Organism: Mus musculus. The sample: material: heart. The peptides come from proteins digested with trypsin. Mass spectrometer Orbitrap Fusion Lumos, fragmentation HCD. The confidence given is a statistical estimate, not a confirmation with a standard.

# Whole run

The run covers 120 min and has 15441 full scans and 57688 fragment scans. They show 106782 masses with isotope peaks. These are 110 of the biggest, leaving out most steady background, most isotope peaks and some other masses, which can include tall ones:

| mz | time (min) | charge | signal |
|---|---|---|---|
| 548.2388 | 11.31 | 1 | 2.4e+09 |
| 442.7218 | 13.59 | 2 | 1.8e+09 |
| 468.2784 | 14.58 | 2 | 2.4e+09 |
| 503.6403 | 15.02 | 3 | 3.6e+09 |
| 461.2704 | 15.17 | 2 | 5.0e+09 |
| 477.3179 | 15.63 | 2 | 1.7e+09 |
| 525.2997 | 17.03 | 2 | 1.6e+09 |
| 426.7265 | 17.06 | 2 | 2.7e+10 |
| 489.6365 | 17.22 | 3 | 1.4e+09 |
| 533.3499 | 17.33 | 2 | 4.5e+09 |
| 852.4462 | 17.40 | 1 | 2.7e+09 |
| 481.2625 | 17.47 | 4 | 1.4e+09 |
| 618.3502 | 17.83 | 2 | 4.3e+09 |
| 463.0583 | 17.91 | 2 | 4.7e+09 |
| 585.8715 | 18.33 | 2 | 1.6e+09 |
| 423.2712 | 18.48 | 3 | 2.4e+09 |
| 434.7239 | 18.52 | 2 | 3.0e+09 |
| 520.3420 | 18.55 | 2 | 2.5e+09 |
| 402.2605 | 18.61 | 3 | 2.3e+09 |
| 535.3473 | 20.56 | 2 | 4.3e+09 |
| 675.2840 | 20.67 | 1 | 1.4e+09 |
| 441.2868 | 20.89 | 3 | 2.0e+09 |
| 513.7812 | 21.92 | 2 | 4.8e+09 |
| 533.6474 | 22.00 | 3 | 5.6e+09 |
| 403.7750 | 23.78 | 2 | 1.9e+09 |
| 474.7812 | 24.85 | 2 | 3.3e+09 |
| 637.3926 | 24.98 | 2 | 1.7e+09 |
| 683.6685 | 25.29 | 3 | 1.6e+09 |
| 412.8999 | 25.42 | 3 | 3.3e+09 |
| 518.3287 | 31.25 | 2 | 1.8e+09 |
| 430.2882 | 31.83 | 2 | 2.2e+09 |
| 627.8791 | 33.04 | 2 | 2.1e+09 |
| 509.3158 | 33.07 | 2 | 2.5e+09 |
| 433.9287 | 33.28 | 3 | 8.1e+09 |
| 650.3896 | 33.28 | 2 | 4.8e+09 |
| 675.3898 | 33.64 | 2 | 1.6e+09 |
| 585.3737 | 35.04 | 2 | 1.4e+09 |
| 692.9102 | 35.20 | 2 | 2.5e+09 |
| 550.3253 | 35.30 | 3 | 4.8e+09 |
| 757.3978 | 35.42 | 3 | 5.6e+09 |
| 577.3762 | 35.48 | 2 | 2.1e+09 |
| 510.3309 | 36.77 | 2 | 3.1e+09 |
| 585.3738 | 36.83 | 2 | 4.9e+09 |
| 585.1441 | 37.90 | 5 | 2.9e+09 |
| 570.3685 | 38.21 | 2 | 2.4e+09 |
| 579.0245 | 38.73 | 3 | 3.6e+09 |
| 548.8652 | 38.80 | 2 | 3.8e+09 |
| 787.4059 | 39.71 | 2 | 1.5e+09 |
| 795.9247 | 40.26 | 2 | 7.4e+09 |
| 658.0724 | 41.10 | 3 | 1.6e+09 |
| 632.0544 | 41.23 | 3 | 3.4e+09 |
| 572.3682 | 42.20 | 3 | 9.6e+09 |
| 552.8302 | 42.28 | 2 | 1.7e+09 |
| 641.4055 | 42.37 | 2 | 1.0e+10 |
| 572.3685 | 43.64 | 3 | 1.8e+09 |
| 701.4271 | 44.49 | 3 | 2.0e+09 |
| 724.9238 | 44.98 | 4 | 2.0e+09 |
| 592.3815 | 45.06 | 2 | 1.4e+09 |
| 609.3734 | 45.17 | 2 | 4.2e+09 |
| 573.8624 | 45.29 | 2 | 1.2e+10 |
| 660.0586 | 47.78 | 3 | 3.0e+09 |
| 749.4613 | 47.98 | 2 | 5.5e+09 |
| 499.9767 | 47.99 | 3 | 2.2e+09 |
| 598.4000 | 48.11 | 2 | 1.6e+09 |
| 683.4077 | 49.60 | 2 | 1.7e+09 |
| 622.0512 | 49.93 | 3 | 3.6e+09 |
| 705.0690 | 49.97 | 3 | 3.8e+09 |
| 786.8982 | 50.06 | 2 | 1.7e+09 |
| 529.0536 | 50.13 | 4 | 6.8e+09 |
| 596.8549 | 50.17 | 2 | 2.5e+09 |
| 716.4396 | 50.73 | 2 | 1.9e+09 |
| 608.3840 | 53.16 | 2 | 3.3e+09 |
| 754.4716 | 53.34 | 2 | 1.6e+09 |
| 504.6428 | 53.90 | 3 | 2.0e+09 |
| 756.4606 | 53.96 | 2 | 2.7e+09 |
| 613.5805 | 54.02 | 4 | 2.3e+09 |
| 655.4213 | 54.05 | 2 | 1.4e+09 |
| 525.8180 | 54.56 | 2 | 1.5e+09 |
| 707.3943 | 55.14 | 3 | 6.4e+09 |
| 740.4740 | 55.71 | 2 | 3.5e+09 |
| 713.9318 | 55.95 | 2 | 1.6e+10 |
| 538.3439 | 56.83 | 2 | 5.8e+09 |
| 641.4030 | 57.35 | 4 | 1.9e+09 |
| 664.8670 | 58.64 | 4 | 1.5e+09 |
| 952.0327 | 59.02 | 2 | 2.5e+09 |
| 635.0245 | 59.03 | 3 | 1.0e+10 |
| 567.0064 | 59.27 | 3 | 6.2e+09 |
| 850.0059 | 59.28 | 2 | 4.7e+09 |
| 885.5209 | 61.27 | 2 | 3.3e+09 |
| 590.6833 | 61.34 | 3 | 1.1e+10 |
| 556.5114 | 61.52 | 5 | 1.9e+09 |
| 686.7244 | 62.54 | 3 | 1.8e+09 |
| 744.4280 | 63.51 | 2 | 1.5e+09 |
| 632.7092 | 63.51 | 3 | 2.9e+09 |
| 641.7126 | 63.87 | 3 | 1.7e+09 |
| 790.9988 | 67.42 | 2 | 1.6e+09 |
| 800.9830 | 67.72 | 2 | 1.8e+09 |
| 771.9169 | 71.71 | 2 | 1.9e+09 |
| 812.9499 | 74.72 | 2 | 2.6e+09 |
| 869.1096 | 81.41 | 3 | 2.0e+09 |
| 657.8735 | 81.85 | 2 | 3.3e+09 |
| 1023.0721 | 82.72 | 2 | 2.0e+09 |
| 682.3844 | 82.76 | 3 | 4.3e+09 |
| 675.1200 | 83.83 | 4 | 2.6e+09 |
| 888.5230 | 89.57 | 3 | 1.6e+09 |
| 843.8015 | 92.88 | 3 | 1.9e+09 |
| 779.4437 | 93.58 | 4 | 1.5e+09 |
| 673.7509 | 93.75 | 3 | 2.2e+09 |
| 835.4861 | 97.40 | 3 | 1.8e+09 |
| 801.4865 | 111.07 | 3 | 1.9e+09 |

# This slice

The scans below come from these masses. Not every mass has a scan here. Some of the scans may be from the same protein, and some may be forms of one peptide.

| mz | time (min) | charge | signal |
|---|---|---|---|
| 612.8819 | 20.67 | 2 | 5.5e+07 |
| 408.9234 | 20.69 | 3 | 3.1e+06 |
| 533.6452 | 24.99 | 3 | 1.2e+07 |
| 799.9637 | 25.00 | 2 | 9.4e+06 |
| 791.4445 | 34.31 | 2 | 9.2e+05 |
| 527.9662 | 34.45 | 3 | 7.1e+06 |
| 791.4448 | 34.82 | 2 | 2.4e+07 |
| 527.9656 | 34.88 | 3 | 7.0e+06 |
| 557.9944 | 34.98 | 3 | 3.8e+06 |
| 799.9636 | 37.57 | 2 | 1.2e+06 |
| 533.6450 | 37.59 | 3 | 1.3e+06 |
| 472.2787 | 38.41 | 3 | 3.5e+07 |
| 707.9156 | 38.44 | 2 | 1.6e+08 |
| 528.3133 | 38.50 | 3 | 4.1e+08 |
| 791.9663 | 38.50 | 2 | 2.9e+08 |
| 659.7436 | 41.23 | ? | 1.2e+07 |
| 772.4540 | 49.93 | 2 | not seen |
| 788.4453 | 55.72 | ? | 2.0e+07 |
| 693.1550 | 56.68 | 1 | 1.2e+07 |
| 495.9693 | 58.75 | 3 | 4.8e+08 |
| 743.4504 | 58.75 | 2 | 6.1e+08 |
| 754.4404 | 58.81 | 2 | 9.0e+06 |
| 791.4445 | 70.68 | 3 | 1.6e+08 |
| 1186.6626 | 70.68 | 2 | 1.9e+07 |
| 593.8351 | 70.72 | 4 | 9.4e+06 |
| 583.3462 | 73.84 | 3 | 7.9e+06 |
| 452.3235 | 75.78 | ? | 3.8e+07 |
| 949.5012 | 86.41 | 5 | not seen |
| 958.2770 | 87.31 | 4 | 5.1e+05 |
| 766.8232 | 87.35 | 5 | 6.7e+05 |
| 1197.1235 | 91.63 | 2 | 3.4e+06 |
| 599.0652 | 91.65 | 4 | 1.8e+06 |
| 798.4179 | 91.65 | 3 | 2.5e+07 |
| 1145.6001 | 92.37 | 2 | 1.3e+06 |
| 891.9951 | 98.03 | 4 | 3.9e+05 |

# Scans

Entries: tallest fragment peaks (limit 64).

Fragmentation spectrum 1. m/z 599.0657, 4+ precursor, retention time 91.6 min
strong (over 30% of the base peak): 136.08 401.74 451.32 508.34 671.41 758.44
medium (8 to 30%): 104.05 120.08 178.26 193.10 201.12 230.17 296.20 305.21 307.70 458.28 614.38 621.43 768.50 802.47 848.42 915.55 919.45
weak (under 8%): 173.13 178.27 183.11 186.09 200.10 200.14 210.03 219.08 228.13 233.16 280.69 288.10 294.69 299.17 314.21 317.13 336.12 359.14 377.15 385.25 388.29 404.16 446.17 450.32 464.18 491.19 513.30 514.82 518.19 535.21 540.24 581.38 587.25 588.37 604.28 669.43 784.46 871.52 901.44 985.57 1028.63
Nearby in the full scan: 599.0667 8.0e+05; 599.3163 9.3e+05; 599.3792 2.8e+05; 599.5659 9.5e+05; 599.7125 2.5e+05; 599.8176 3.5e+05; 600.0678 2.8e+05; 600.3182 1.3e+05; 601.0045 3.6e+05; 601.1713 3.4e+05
Marked peaks:
104.05  imm M
136.08  imm Y
173.13  a2
183.11  b2-H2O
186.09  int. QG
200.10  int. AQ
200.14  int. NI-CO
201.12  b2
219.08  int. SM
228.13  int. NI
296.20  b3-H2O
299.17  int. ANI
305.21  tag ion
307.70  y2^2
314.21  b3
317.13  int. MAN
336.12  int. GYD
377.15  int. SSMA
385.25  b4
404.16  int. SMAN
451.32  y1
464.18  int. QGYD
513.30  b5
614.38  y2
671.41  y3
758.44  y4
848.42  b8
871.52  y5
901.44  b9-H2O
919.45  b9
985.57  y6
Putative IDs:
1. VTIAQGYDALSSMANISGYK(+304.21), almost certain
Source protein: NAD(P) transhydrogenase, mitochondrial (Nnt, Q61941)

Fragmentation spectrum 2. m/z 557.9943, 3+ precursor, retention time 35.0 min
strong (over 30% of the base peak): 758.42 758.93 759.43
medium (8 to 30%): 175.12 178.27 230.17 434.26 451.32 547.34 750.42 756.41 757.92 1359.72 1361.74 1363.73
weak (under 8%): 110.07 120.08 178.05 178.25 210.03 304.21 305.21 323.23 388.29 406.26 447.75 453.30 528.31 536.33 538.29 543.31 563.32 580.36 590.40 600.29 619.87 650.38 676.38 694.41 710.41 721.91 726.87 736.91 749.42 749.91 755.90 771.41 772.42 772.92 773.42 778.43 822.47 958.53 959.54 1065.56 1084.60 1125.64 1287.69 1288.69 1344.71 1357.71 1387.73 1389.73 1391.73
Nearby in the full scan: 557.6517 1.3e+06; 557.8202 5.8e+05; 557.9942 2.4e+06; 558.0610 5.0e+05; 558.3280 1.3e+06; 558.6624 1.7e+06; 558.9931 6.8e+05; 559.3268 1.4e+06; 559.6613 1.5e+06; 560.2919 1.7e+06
Marked peaks:
120.08  imm F
175.12  y1
304.21  y2^2
305.21  tag ion
406.26  a1
434.26  b1
547.34  b2
563.32  y6^2
590.40  y2-NH3
619.87  y7^2
694.41  b3
822.47  b4
1065.56  b6
1125.64  y6
Putative IDs:
1. (+304.21)-EIFQNEK(+304.21)R, highly likely
Source protein: NAD(P) transhydrogenase, mitochondrial (Nnt, Q61941)

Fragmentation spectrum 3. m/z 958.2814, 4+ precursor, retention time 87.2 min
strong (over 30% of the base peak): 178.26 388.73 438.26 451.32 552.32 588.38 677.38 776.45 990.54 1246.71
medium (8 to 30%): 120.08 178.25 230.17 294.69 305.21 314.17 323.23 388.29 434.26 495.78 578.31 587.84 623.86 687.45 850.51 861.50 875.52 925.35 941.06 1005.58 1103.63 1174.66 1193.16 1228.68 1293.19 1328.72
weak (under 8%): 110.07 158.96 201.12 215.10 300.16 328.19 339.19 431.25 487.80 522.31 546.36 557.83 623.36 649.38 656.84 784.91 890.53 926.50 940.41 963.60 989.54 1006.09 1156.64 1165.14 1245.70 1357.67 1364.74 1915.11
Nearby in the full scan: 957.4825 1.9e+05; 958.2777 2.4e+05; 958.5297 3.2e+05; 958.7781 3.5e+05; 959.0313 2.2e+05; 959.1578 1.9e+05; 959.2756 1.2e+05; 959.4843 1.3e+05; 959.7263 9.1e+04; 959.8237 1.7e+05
Marked peaks:
110.07  imm H
120.08  imm F
215.10  int. VD
294.69  y2^2
300.16  int. DLA
305.21  tag ion
314.17  int. VVD
328.19  int. VDL
434.26  b1
451.32  y1
578.31  b3
588.38  y2
623.86  y8^2
649.38  a4
677.38  b4
687.45  y3
776.45  b5
850.51  y4
875.52  b6
890.53  y10^2
941.06  y11^2
963.60  y5
990.54  b7
1005.58  y12^2
1103.63  b8
1174.66  b9
1193.16  y16^2
1228.68  y17^2
1245.70  b10
1246.71  y8
1293.19  y18^2
1328.72  y19^2
Putative IDs:
1. (+304.21)-EGSVVVDLAAEAGGNFETTK(+304.21)PGELYVHK(+304.21), almost certain
Source protein: NAD(P) transhydrogenase, mitochondrial (Nnt, Q61941)

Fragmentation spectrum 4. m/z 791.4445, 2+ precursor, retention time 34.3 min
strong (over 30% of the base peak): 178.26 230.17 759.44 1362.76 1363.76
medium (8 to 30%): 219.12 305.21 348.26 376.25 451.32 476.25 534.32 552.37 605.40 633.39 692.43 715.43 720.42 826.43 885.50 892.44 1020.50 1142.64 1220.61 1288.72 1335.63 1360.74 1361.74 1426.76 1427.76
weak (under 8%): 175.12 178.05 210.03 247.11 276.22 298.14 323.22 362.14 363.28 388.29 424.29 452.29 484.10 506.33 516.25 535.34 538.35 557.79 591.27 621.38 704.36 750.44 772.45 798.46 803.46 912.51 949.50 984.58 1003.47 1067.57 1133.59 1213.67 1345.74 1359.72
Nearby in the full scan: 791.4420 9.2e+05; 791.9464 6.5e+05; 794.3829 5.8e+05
Marked peaks:
305.21  tag ion
348.26  a1
376.25  b1
451.32  y1
506.33  a3
534.32  b3
535.34  y2-NH3
552.37  y2
605.40  a4
633.39  b4
692.43  a5
715.43  y3
720.42  b5
759.44  p-CH4SO^2
798.46  y4-CH4SO
803.46  b6-CH4SO
885.50  y5-CH4SO
949.50  y5
1067.57  b8-CH4SO
1142.64  y8-CH4SO
Putative IDs:
1. (+304.21)-AGTVSM(+15.99)YTK(+304.21), almost certain
Source protein: NAD(P) transhydrogenase, mitochondrial (Nnt, Q61941)

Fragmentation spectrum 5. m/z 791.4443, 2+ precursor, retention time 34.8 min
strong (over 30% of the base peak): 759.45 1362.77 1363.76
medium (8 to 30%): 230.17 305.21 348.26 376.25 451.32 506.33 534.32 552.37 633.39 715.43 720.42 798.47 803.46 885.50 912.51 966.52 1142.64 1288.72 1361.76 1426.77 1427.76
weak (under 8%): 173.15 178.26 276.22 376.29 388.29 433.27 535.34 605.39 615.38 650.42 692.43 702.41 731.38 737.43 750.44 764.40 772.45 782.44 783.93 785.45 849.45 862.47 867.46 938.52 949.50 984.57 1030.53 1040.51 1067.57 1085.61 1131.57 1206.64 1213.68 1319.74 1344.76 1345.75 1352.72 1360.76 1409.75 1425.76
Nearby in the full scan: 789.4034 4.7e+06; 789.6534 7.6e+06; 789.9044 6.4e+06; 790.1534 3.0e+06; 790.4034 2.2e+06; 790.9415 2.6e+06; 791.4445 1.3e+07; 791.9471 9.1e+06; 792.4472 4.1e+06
The same precursor as scan 4. Shared peaks include that scan's b1, b3, b4, b5, y1, y2, y3 and y5.
Marked peaks:
305.21  tag ion
348.26  a1
376.25  b1
433.27  b2
451.32  y1
506.33  a3
534.32  b3
535.34  y2-NH3
552.37  y2
605.39  a4
615.38  b4-H2O
633.39  b4
692.43  a5
702.41  b5-H2O
715.43  y3
720.42  b5
759.45  p-CH4SO^2
782.44  p-H2O^2
798.47  y4-CH4SO
803.46  b6-CH4SO
849.45  b6-H2O
862.47  y4
867.46  b6
885.50  y5-CH4SO
949.50  y5
966.52  b7-CH4SO
984.57  y6-CH4SO
1030.53  b7
1067.57  b8-CH4SO
1131.57  b8
1142.64  y8-CH4SO
1206.64  y8
Putative IDs:
1. (+304.21)-AGTVSM(+15.99)YTK(+304.21), almost certain
Source protein: NAD(P) transhydrogenase, mitochondrial (Nnt, Q61941)

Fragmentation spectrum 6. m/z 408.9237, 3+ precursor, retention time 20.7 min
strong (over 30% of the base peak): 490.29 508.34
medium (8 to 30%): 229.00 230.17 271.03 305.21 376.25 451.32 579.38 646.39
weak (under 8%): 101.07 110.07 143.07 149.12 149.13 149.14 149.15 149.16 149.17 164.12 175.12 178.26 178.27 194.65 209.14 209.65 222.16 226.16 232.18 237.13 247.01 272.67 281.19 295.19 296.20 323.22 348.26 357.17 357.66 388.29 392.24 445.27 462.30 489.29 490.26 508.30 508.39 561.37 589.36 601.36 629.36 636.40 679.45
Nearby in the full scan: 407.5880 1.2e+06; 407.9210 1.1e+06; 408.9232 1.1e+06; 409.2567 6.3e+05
Marked peaks:
226.16  y1^2
305.21  tag ion
348.26  a1
376.25  b1
451.32  y1
462.30  a2
490.29  b2
508.34  y2
561.37  a3
579.38  y3
589.36  b3
629.36  b4-NH3
636.40  y4
646.39  b4
Putative IDs:
1. (+304.21)-ANVGAGK(+304.21), almost certain
Source protein: Small ribosomal subunit protein eS24 (Rps24, P62849)

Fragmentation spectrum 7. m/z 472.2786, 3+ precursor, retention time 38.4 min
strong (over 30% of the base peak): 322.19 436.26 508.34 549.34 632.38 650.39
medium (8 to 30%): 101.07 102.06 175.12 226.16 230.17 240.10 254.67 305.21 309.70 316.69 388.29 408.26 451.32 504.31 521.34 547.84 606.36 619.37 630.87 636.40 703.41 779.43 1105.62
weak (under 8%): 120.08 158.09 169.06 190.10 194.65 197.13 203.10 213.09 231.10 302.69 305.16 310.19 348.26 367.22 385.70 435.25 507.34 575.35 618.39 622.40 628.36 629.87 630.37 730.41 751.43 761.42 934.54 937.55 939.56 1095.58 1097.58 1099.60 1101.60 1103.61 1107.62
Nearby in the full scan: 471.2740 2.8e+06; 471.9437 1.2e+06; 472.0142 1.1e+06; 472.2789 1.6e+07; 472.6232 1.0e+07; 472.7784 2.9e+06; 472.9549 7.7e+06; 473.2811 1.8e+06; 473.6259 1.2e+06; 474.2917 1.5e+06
Marked peaks:
101.07  imm Q
102.06  imm E
203.10  int. TE-CO
213.09  int. TE-H2O
226.16  y1^2
231.10  int. TE
254.67  y2^2
305.21  tag ion
310.19  y3-NH3^2
408.26  a1
436.26  b1
451.32  y1
508.34  y2
521.34  a2
549.34  b2
618.39  y3-H2O
619.37  y3-NH3
622.40  a3
632.38  b3-H2O
636.40  y3
650.39  b3
751.43  a4
761.42  b4-H2O
779.43  b4
Putative IDs:
1. (+304.21)-MLTEQGK(+304.21), almost certain
Source protein: NAD(P) transhydrogenase, mitochondrial (Nnt, Q61941)

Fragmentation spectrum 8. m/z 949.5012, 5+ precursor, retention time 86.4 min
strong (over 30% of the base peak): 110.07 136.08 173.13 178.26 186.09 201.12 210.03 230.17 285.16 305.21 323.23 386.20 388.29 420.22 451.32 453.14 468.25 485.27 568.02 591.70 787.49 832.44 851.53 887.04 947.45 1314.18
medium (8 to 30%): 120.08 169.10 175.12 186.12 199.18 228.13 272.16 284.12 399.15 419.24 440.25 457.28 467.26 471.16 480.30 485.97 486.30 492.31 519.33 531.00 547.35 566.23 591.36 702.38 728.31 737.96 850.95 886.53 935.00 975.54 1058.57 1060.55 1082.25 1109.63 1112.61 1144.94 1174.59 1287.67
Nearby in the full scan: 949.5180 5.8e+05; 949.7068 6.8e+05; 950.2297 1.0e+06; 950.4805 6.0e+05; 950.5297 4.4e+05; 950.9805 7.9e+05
Marked peaks:
110.07  imm H
136.08  imm Y
175.12  y1
305.21  tag ion
419.24  y3
832.44  y7
947.45  y8
1060.55  y9
1174.59  y10
1287.67  y11
Putative IDs:
1. (+304.21)-SLANVILGGYGTTSTAGGK(+304.21)PM(+15.99)EISGTHTEINLDNAVEMIR isolated at M+1, about even
2. (+304.21)-SLANVILGGYGTTSTAGGK(+304.21)PMEISGTH(+15.99)TEINLDNAVEMIR isolated at M+1, less likely
3. (+304.21)-SLAN(+0.98)VILGGYGTTSTAGGK(+304.21)PM(+15.99)EISGTHTEINLDNAVEMIR, less likely
Source protein: NAD(P) transhydrogenase, mitochondrial (Nnt, Q61941), if the peptide is right

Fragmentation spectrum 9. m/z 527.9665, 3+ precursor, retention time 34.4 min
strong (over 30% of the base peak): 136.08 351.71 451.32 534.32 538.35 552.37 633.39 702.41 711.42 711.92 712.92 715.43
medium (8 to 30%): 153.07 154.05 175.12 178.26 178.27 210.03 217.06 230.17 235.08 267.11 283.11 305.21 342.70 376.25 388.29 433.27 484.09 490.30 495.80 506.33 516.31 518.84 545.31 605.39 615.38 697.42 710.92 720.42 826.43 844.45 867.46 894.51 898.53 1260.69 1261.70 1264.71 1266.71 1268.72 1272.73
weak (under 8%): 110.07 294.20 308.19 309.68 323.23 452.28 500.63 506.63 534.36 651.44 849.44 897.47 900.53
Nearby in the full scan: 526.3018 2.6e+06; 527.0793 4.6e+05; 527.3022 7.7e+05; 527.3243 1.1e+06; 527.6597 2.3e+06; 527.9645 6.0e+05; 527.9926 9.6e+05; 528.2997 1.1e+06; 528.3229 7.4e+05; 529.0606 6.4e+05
The same neutral mass as scan 4, at another charge and at about the same time. Shared peaks include that scan's b1, b3, b4, b5, y1, y2 and y3.
Marked peaks:
136.08  imm Y
217.06  int. SM(+15.99)-H2O
235.08  int. SM(+15.99)
305.21  tag ion
376.25  b1
433.27  b2
451.32  y1
506.33  a3
506.63  p-CH4SO^3
516.31  b3-H2O
534.32  b3
534.36  y2-H2O
552.37  y2
605.39  a4
615.38  b4-H2O
633.39  b4
697.42  y3-H2O
702.41  b5-H2O
715.43  y3
720.42  b5
844.45  y4-H2O
849.44  b6-H2O
867.46  b6
Putative IDs:
1. (+304.21)-AGTVSM(+15.99)YTK(+304.21), almost certain
Source protein: NAD(P) transhydrogenase, mitochondrial (Nnt, Q61941)

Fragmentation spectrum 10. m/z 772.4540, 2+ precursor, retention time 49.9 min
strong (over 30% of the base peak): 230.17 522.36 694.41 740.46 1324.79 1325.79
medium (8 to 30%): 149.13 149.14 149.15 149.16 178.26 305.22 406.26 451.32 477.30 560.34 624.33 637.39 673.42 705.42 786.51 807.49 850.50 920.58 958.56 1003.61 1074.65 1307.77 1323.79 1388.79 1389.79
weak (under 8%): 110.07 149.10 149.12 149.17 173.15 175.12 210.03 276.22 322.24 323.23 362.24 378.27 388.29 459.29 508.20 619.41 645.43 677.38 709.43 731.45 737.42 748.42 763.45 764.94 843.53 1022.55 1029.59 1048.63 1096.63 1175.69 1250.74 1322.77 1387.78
Marked peaks:
305.22  tag ion
378.27  a1
406.26  b1
451.32  y1
459.29  b2-H2O
477.30  b2
522.36  y2
560.34  b3-CH4SO
624.33  b3
637.39  y3
673.42  b4-CH4SO
677.38  y4-NH3
694.41  y4
709.43  a4
737.42  b4
740.46  p-CH4SO^2
763.45  p-H2O^2
786.51  b5-CH4SO
807.49  y5
843.53  b6-CH4SO
850.50  b5
920.58  y6
958.56  b7-CH4SO
1003.61  y7-CH4SO
1022.55  b7
1029.59  b8-CH4SO
1074.65  y8-CH4SO
Putative IDs:
1. (+304.21)-TAM(+15.99)LLGDAK(+304.21), almost certain
Source protein: NAD(P) transhydrogenase, mitochondrial (Nnt, Q61941)

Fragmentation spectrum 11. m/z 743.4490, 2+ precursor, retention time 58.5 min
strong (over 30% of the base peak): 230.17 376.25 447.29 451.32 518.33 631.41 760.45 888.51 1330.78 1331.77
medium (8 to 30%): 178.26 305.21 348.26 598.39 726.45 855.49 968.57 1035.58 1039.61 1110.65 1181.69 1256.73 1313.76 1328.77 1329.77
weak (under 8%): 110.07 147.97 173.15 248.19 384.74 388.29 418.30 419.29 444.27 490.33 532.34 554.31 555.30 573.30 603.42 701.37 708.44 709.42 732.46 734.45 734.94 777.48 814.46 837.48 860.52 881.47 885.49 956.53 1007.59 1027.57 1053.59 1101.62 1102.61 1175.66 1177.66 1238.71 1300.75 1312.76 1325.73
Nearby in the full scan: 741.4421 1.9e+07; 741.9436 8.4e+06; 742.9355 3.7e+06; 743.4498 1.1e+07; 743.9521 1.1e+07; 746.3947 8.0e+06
Marked peaks:
305.21  tag ion
348.26  a1
376.25  b1
419.29  a2
447.29  b2
451.32  y1
490.33  a3
518.33  b3
598.39  y2
603.42  a4
631.41  b4
708.44  y3-H2O
709.42  y3-NH3
726.45  y3
732.46  a5
734.45  p-H2O^2
734.94  p-NH3^2
760.45  b5
837.48  y4-H2O
855.49  y4
860.52  a6
888.51  b6
968.57  y5
1007.59  a7
1035.58  b7
1039.61  y6
1110.65  y7
Putative IDs:
1. (+304.21)-AAALEQFK(+304.21), almost certain
Source protein: NAD(P) transhydrogenase, mitochondrial (Nnt, Q61941)

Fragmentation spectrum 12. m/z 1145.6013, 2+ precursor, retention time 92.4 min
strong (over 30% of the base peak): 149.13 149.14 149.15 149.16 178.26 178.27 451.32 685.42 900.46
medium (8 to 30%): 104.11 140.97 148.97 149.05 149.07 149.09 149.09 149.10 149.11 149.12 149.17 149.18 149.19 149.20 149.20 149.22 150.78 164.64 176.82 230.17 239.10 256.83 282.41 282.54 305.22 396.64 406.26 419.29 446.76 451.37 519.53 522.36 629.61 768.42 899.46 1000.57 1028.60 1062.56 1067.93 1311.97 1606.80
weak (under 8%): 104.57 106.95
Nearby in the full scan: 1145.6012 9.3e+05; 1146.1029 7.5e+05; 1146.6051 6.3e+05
Marked peaks:
305.22  tag ion
406.26  b1
451.32  y1
522.36  y2
685.42  y3
768.42  b5
899.46  b6
1000.57  y6
Putative IDs:
1. (+304.21)-TTGFGMIYDSLDYAK(+304.21), almost certain
Source protein: Small ribosomal subunit protein eS24 (Rps24, P62849)

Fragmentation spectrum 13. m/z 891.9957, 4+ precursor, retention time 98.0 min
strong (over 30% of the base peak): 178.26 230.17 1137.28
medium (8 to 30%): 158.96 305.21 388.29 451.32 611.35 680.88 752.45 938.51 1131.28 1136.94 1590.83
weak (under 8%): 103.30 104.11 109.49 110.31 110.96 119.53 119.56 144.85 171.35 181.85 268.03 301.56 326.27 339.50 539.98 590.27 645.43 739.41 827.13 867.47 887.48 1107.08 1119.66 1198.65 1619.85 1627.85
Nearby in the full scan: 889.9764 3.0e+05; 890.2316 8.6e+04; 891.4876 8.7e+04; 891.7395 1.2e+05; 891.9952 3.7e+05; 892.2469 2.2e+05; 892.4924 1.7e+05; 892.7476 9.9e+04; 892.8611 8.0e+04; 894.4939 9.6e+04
Marked peaks:
305.21  tag ion
451.32  y1
611.35  y2
680.88  b6^2
739.41  y3
827.13  b13^3
867.47  y4
887.48  p-NH3^4
938.51  y5
1198.65  y7
Putative IDs:
1. (+304.21)-EMSK(+304.21)EFIEAEMK(+304.21)LFAQQC(+57.02)K(+304.21) isolated at M+1, highly likely
Source protein: NAD(P) transhydrogenase, mitochondrial (Nnt, Q61941)

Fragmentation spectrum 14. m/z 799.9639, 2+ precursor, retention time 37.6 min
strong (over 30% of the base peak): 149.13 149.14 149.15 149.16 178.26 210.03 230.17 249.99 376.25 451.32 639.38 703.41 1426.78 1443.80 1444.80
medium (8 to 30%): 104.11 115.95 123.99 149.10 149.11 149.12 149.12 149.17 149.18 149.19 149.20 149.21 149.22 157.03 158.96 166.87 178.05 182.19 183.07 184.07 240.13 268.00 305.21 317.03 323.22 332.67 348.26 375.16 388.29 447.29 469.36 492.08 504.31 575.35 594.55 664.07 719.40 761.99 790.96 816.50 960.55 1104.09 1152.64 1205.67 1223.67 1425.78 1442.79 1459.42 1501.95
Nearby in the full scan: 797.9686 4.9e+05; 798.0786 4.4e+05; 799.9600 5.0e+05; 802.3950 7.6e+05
Marked peaks:
305.21  tag ion
348.26  a1
376.25  b1
447.29  b2
451.32  y1
504.31  b3
575.35  b4
703.41  b5
790.96  p-H2O^2
816.50  b6
1152.64  y8
1223.67  y9
Putative IDs:
1. (+304.21)-AAGAQIQGM(+15.99)K(+304.21), almost certain
Source protein: NAD(P) transhydrogenase, mitochondrial (Nnt, Q61941)

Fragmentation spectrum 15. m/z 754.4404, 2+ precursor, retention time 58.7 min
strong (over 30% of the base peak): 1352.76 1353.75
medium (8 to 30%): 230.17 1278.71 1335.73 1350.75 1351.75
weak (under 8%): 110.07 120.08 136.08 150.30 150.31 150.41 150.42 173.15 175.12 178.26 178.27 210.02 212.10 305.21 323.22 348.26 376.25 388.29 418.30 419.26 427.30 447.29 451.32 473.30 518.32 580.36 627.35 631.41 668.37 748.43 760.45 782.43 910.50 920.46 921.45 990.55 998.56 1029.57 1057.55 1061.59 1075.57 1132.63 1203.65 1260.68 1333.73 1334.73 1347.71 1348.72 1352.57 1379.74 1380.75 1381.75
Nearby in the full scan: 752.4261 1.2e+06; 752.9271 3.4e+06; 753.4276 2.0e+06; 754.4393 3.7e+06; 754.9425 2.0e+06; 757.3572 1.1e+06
Marked peaks:
120.08  imm F
305.21  tag ion
348.26  a1
376.25  b1
447.29  b2
451.32  y1
518.32  b3
631.41  b4
782.43  b5
910.50  b6
990.55  y5
1029.57  a7
1057.55  b7
1061.59  y6
1132.63  y7
Putative IDs:
1. (+304.21)-AAALEQFK(+304.21) with a sodium ion in place of a proton (+21.982 Da) (unlocalised), about even
Source protein: NAD(P) transhydrogenase, mitochondrial (Nnt, Q61941), if the peptide is right

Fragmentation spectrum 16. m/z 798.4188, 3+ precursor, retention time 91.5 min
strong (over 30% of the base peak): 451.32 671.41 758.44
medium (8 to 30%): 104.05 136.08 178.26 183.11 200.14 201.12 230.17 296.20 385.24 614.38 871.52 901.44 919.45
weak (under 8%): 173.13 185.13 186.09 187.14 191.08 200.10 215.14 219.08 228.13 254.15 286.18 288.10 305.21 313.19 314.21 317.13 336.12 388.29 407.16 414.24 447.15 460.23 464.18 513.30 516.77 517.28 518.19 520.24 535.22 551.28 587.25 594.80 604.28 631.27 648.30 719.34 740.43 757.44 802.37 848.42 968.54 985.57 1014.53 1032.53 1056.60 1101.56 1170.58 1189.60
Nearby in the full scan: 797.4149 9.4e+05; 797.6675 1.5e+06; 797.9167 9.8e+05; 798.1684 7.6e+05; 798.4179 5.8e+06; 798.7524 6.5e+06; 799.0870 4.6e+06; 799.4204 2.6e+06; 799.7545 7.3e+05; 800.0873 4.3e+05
Same neutral mass as scan 1, in a different charge state and at about the same time. The peaks in common include scan 1's b8, b9, y1, y2, y3, y4, y5 and y6.
Marked peaks:
104.05  imm M
136.08  imm Y
173.13  a2
183.11  b2-H2O
185.13  int. IA
186.09  int. QG
187.14  int. TI-CO
191.08  int. SM-CO
200.10  int. AQ
200.14  int. NI-CO
201.12  b2
215.14  int. TI
219.08  int. SM
228.13  int. NI
286.18  int. TIA
296.20  b3-H2O
305.21  tag ion
313.19  int. IAQ
314.21  b3
317.13  int. MAN
336.12  int. GYD
385.24  b4
407.16  int. GYDA
414.24  int. TIAQ
451.32  y1
464.18  int. QGYD
513.30  b5
614.38  y2
671.41  y3
740.43  y4-H2O
758.44  y4
848.42  b8
871.52  y5
901.44  b9-H2O
919.45  b9
968.54  y6-NH3
985.57  y6
1014.53  b10-H2O
1032.53  b10
1056.60  y7
1101.56  b11-H2O
Putative IDs:
1. VTIAQGYDALSSMANISGYK(+304.21), almost certain
Source protein: NAD(P) transhydrogenase, mitochondrial (Nnt, Q61941)

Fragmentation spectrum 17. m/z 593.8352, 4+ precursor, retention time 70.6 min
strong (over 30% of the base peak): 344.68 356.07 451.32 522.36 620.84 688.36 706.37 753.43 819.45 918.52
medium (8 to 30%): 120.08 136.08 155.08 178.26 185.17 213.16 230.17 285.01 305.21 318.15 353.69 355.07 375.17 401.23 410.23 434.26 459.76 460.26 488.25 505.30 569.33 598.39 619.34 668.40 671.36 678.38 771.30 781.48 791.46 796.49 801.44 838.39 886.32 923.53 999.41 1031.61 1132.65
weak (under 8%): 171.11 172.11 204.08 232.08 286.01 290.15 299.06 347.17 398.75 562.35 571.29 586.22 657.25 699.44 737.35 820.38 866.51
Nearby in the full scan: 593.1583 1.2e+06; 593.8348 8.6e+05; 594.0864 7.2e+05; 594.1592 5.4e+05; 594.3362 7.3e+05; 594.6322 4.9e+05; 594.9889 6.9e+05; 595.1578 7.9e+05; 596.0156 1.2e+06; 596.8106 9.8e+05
Marked peaks:
136.08  imm Y
155.08  int. PG
171.11  int. GL
185.17  int. IV-CO
204.08  int. C(+57.02)A-CO
213.16  int. IV
232.08  int. C(+57.02)A
305.21  tag ion
318.15  int. PGY
375.17  int. PGYG
434.26  b1
451.32  y1
488.25  int. PGYGL
505.30  b2
522.36  y2
619.34  b3
620.84  y9^2
671.36  y10^2
678.38  a4
688.36  b4-H2O
706.37  b4
753.43  y4
791.46  a5
801.44  b5-H2O
819.45  b5
866.51  y5
918.52  b6
923.53  y6
1031.61  b7
1132.65  b8
Putative IDs:
1. (+304.21)-EANSIVITPGYGLC(+57.02)AAK(+304.21), almost certain
Source protein: NAD(P) transhydrogenase, mitochondrial (Nnt, Q61941)

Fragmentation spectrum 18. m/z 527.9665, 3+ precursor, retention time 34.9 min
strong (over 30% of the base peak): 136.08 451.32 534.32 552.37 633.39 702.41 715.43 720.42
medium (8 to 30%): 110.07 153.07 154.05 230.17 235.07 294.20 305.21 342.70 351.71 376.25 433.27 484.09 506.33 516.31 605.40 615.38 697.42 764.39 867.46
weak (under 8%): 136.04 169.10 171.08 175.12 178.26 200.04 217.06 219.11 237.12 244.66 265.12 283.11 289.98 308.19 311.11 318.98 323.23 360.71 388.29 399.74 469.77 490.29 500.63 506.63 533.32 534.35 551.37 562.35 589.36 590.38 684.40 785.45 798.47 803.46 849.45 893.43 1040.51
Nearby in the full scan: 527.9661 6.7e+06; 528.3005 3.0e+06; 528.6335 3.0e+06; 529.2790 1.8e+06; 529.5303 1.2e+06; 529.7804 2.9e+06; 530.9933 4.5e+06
Same precursor as scan 9. Shared peaks include that scan's b2, b3, b4, b5, b6, y1, y2 and y3.
Marked peaks:
136.08  imm Y
217.06  int. SM(+15.99)-H2O
235.07  int. SM(+15.99)
237.12  int. YT-CO
265.12  int. YT
283.11  int. M(+15.99)Y-CO
305.21  tag ion
311.11  int. M(+15.99)Y
376.25  b1
433.27  b2
451.32  y1
506.33  a3
506.63  p-CH4SO^3
516.31  b3-H2O
534.32  b3
534.35  y2-H2O
552.37  y2
605.40  a4
615.38  b4-H2O
633.39  b4
697.42  y3-H2O
702.41  b5-H2O
715.43  y3
720.42  b5
798.47  y4-CH4SO
803.46  b6-CH4SO
849.45  b6-H2O
867.46  b6
Putative IDs:
1. (+304.21)-AGTVSM(+15.99)YTK(+304.21), almost certain
Source protein: NAD(P) transhydrogenase, mitochondrial (Nnt, Q61941)

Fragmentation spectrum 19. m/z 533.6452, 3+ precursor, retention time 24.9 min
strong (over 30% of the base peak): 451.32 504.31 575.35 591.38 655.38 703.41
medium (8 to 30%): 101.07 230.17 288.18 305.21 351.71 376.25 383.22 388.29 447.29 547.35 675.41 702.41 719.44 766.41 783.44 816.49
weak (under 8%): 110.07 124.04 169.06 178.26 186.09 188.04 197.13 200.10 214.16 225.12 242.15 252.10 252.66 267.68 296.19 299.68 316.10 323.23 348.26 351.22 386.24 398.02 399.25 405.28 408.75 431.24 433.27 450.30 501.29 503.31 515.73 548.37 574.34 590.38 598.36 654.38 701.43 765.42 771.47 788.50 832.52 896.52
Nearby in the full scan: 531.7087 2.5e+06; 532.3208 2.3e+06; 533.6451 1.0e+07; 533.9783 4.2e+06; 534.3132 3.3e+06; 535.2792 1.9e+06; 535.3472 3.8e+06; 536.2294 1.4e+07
The same neutral mass as scan 14, in a different charge state, but 13 min earlier. Shared peaks include that scan's b1, b2, b3, b4, b5, b6 and y1.
Marked peaks:
101.07  imm Q
186.09  int. QG
200.10  int. AQ
214.16  int. QI-CO
242.15  int. QI
267.68  y2-CH4SO^2
299.68  y2^2
305.21  tag ion
348.26  a1
376.25  b1
447.29  b2
451.32  y1
504.31  b3
547.35  a4
575.35  b4
591.38  y3-CH4SO
598.36  y2
655.38  y3
675.41  a5
703.41  b5
719.44  y4-CH4SO
765.42  y4-H2O
766.41  y4-NH3
783.44  y4
788.50  a6
816.49  b6
832.52  y5-CH4SO
896.52  y5
Putative IDs:
1. (+304.21)-AAGAQIQGM(+15.99)K(+304.21), almost certain
Source protein: NAD(P) transhydrogenase, mitochondrial (Nnt, Q61941)

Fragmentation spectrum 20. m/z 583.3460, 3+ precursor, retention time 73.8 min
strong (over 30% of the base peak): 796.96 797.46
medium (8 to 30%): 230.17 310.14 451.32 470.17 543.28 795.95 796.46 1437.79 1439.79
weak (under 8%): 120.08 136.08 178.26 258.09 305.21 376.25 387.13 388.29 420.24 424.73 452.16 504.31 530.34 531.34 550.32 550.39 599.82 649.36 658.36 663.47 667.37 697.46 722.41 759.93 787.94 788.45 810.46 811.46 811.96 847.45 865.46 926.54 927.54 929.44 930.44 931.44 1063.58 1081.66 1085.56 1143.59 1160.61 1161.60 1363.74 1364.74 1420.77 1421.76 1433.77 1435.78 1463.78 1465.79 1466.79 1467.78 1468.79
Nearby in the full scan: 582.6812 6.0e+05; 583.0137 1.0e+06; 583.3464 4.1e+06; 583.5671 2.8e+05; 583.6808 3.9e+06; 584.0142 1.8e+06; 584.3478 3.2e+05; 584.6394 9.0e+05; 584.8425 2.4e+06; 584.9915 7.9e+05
Marked peaks:
136.08  imm Y
305.21  tag ion
376.25  b1
451.32  y1
504.31  b2
550.39  y2
649.36  b3-H2O
663.47  y3
667.37  b3
1081.66  y7
1085.56  b7
Putative IDs:
1. (+304.21)-AQYPIADLVK(+304.21) with a sodium ion in place of a proton (+21.982 Da); the site is not settled, about even
Source protein: NAD(P) transhydrogenase, mitochondrial (Nnt, Q61941), if the peptide is right

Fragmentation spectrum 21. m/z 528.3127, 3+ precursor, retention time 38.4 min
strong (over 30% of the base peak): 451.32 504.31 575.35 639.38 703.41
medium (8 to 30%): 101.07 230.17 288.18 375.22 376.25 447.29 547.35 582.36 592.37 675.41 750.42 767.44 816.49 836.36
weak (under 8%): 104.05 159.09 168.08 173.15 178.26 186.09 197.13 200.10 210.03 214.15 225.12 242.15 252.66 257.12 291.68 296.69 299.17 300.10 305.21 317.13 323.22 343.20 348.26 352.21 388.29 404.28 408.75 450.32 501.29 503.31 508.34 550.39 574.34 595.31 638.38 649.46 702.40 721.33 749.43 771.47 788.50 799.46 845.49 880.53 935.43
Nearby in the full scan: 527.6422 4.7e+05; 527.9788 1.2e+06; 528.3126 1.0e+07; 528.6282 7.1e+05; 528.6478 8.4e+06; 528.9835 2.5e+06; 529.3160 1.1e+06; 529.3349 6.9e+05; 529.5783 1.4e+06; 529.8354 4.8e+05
Against scan 14, the neutral mass is about 16.00 Da lighter. The peaks in common include that scan's b1, b2, b3, b4, b5, b6 and y1.
Marked peaks:
101.07  imm Q
104.05  imm M
186.09  int. QG
200.10  int. AQ
214.15  int. QI-CO
242.15  int. QI
257.12  int. GAQ
291.68  y2^2
299.17  int. IQG
305.21  tag ion
317.13  int. QGM
348.26  a1
376.25  b1
447.29  b2
451.32  y1
504.31  b3
547.35  a4
575.35  b4
582.36  y2
639.38  y3
675.41  a5
703.41  b5
749.43  y4-H2O
750.42  y4-NH3
767.44  y4
788.50  a6
799.46  b6-NH3
816.49  b6
880.53  y5
Putative IDs:
1. (+304.21)-AAGAQIQGMK(+304.21), almost certain
Source protein: NAD(P) transhydrogenase, mitochondrial (Nnt, Q61941)

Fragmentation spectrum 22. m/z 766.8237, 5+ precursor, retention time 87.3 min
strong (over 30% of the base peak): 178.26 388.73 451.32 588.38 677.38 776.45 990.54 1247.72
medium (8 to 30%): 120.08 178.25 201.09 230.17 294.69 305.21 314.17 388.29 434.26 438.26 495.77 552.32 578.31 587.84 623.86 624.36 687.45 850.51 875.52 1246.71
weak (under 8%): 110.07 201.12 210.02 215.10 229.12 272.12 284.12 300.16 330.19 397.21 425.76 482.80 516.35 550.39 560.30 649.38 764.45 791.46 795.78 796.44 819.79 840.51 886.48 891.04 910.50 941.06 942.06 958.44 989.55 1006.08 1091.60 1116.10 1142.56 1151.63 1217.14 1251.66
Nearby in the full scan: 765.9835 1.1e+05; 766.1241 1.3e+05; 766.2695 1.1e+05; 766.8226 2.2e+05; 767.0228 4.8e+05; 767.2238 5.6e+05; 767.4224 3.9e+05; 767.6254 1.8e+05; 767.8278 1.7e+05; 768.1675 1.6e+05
Same neutral mass as scan 3, in a different charge state and at about the same time. Recurring here: that scan's y1, y2, y2^2, y3, y4, y8, y8^2 and y11^2.
Marked peaks:
110.07  imm H
120.08  imm F
201.09  int. AE
201.12  int. DL-CO
215.10  int. VD
229.12  int. DL
272.12  int. AAE
284.12  int. PGE
294.69  y2^2
300.16  int. DLA
305.21  tag ion
314.17  int. VVD
397.21  int. PGEL
425.76  y4^2
434.26  b1
451.32  y1
560.30  b3-H2O
578.31  b3
588.38  y2
623.86  y8^2
624.36  y8^2 isotope
649.38  a4
677.38  b4
687.45  y3
764.45  int. ETTK(+304.21)
776.45  b5
795.78  y16^3
850.51  y4
875.52  b6
941.06  y11^2
990.54  b7
1246.71  y8
1247.72  y8 isotope
Putative IDs:
1. (+304.21)-EGSVVVDLAAEAGGNFETTK(+304.21)PGELYVHK(+304.21), highly likely
Source protein: NAD(P) transhydrogenase, mitochondrial (Nnt, Q61941)

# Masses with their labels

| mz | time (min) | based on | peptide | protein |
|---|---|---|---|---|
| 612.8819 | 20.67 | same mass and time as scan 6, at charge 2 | (+304.21)-ANVGAGK(+304.21) | Rps24 |
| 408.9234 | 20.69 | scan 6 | (+304.21)-ANVGAGK(+304.21) | Rps24 |
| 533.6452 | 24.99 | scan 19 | (+304.21)-AAGAQIQGM(+15.99)K(+304.21) | Nnt |
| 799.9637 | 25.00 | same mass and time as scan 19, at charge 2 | (+304.21)-AAGAQIQGM(+15.99)K(+304.21) | Nnt |
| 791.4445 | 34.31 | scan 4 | (+304.21)-AGTVSM(+15.99)YTK(+304.21) | Nnt |
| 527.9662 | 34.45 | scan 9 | (+304.21)-AGTVSM(+15.99)YTK(+304.21) | Nnt |
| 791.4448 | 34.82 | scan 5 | (+304.21)-AGTVSM(+15.99)YTK(+304.21) | Nnt |
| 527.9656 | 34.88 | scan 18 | (+304.21)-AGTVSM(+15.99)YTK(+304.21) | Nnt |
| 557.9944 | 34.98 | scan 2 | (+304.21)-EIFQNEK(+304.21)R | Nnt |
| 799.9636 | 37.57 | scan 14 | (+304.21)-AAGAQIQGM(+15.99)K(+304.21) | Nnt |
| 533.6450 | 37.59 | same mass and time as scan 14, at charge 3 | (+304.21)-AAGAQIQGM(+15.99)K(+304.21) | Nnt |
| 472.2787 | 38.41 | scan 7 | (+304.21)-MLTEQGK(+304.21) | Nnt |
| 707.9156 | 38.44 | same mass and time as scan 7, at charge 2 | (+304.21)-MLTEQGK(+304.21) | Nnt |
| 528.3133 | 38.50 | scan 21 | (+304.21)-AAGAQIQGMK(+304.21) | Nnt |
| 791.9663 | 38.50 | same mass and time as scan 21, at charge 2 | (+304.21)-AAGAQIQGMK(+304.21) | Nnt |
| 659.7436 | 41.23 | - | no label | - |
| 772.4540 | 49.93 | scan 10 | (+304.21)-TAM(+15.99)LLGDAK(+304.21) | Nnt |
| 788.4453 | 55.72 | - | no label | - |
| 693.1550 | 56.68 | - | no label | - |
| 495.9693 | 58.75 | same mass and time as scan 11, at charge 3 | (+304.21)-AAALEQFK(+304.21) | Nnt |
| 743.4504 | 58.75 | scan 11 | (+304.21)-AAALEQFK(+304.21) | Nnt |
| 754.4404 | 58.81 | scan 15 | (+304.21)-AAALEQFK(+304.21) with a sodium ion in place of a proton (+21.982 Da); the site is not settled (only a guess) | Nnt, if the peptide is right |
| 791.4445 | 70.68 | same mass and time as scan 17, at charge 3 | (+304.21)-EANSIVITPGYGLC(+57.02)AAK(+304.21) | Nnt |
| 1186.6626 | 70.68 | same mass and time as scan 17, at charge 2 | (+304.21)-EANSIVITPGYGLC(+57.02)AAK(+304.21) | Nnt |
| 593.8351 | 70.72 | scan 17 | (+304.21)-EANSIVITPGYGLC(+57.02)AAK(+304.21) | Nnt |
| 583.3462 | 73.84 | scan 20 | (+304.21)-AQYPIADLVK(+304.21) with a sodium ion in place of a proton (+21.982 Da) (unlocalised) (only a guess) | Nnt, if the peptide is right |
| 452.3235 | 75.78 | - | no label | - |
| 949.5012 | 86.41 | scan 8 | (+304.21)-SLANVILGGYGTTSTAGGK(+304.21)PM(+15.99)EISGTHTEINLDNAVEMIR isolated at M+1 (only a guess) | Nnt, if the peptide is right |
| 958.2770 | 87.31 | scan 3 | (+304.21)-EGSVVVDLAAEAGGNFETTK(+304.21)PGELYVHK(+304.21) | Nnt |
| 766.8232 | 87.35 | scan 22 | (+304.21)-EGSVVVDLAAEAGGNFETTK(+304.21)PGELYVHK(+304.21) | Nnt |
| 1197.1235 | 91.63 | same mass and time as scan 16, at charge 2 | VTIAQGYDALSSMANISGYK(+304.21) | Nnt |
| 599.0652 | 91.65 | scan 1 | VTIAQGYDALSSMANISGYK(+304.21) | Nnt |
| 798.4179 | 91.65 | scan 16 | VTIAQGYDALSSMANISGYK(+304.21) | Nnt |
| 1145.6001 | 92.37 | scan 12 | (+304.21)-TTGFGMIYDSLDYAK(+304.21) | Rps24 |
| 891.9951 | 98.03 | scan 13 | (+304.21)-EMSK(+304.21)EFIEAEMK(+304.21)LFAQQC(+57.02)K(+304.21) isolated at M+1 | Nnt |

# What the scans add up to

- Scans 1, 2, 3, 4, 5, 7, 9, 10, 11, 13, 14, 16, 17, 18, 19, 21 and 22: 10 peptides of NAD(P) transhydrogenase, mitochondrial (Nnt, Q61941). These scans cover residues 64-71, 108-117, 183-202, 260-267, 291-309, 339-366, 463-471, 923-939, 950-956 and 1062-1070 of its 1086 residues. Scans 8, 15 and 20 may belong here too.
- Scans 6 and 12: 2 peptides of Small ribosomal subunit protein eS24 (Rps24, P62849). These scans cover residues 69-83 and 123-129 of its 133 residues.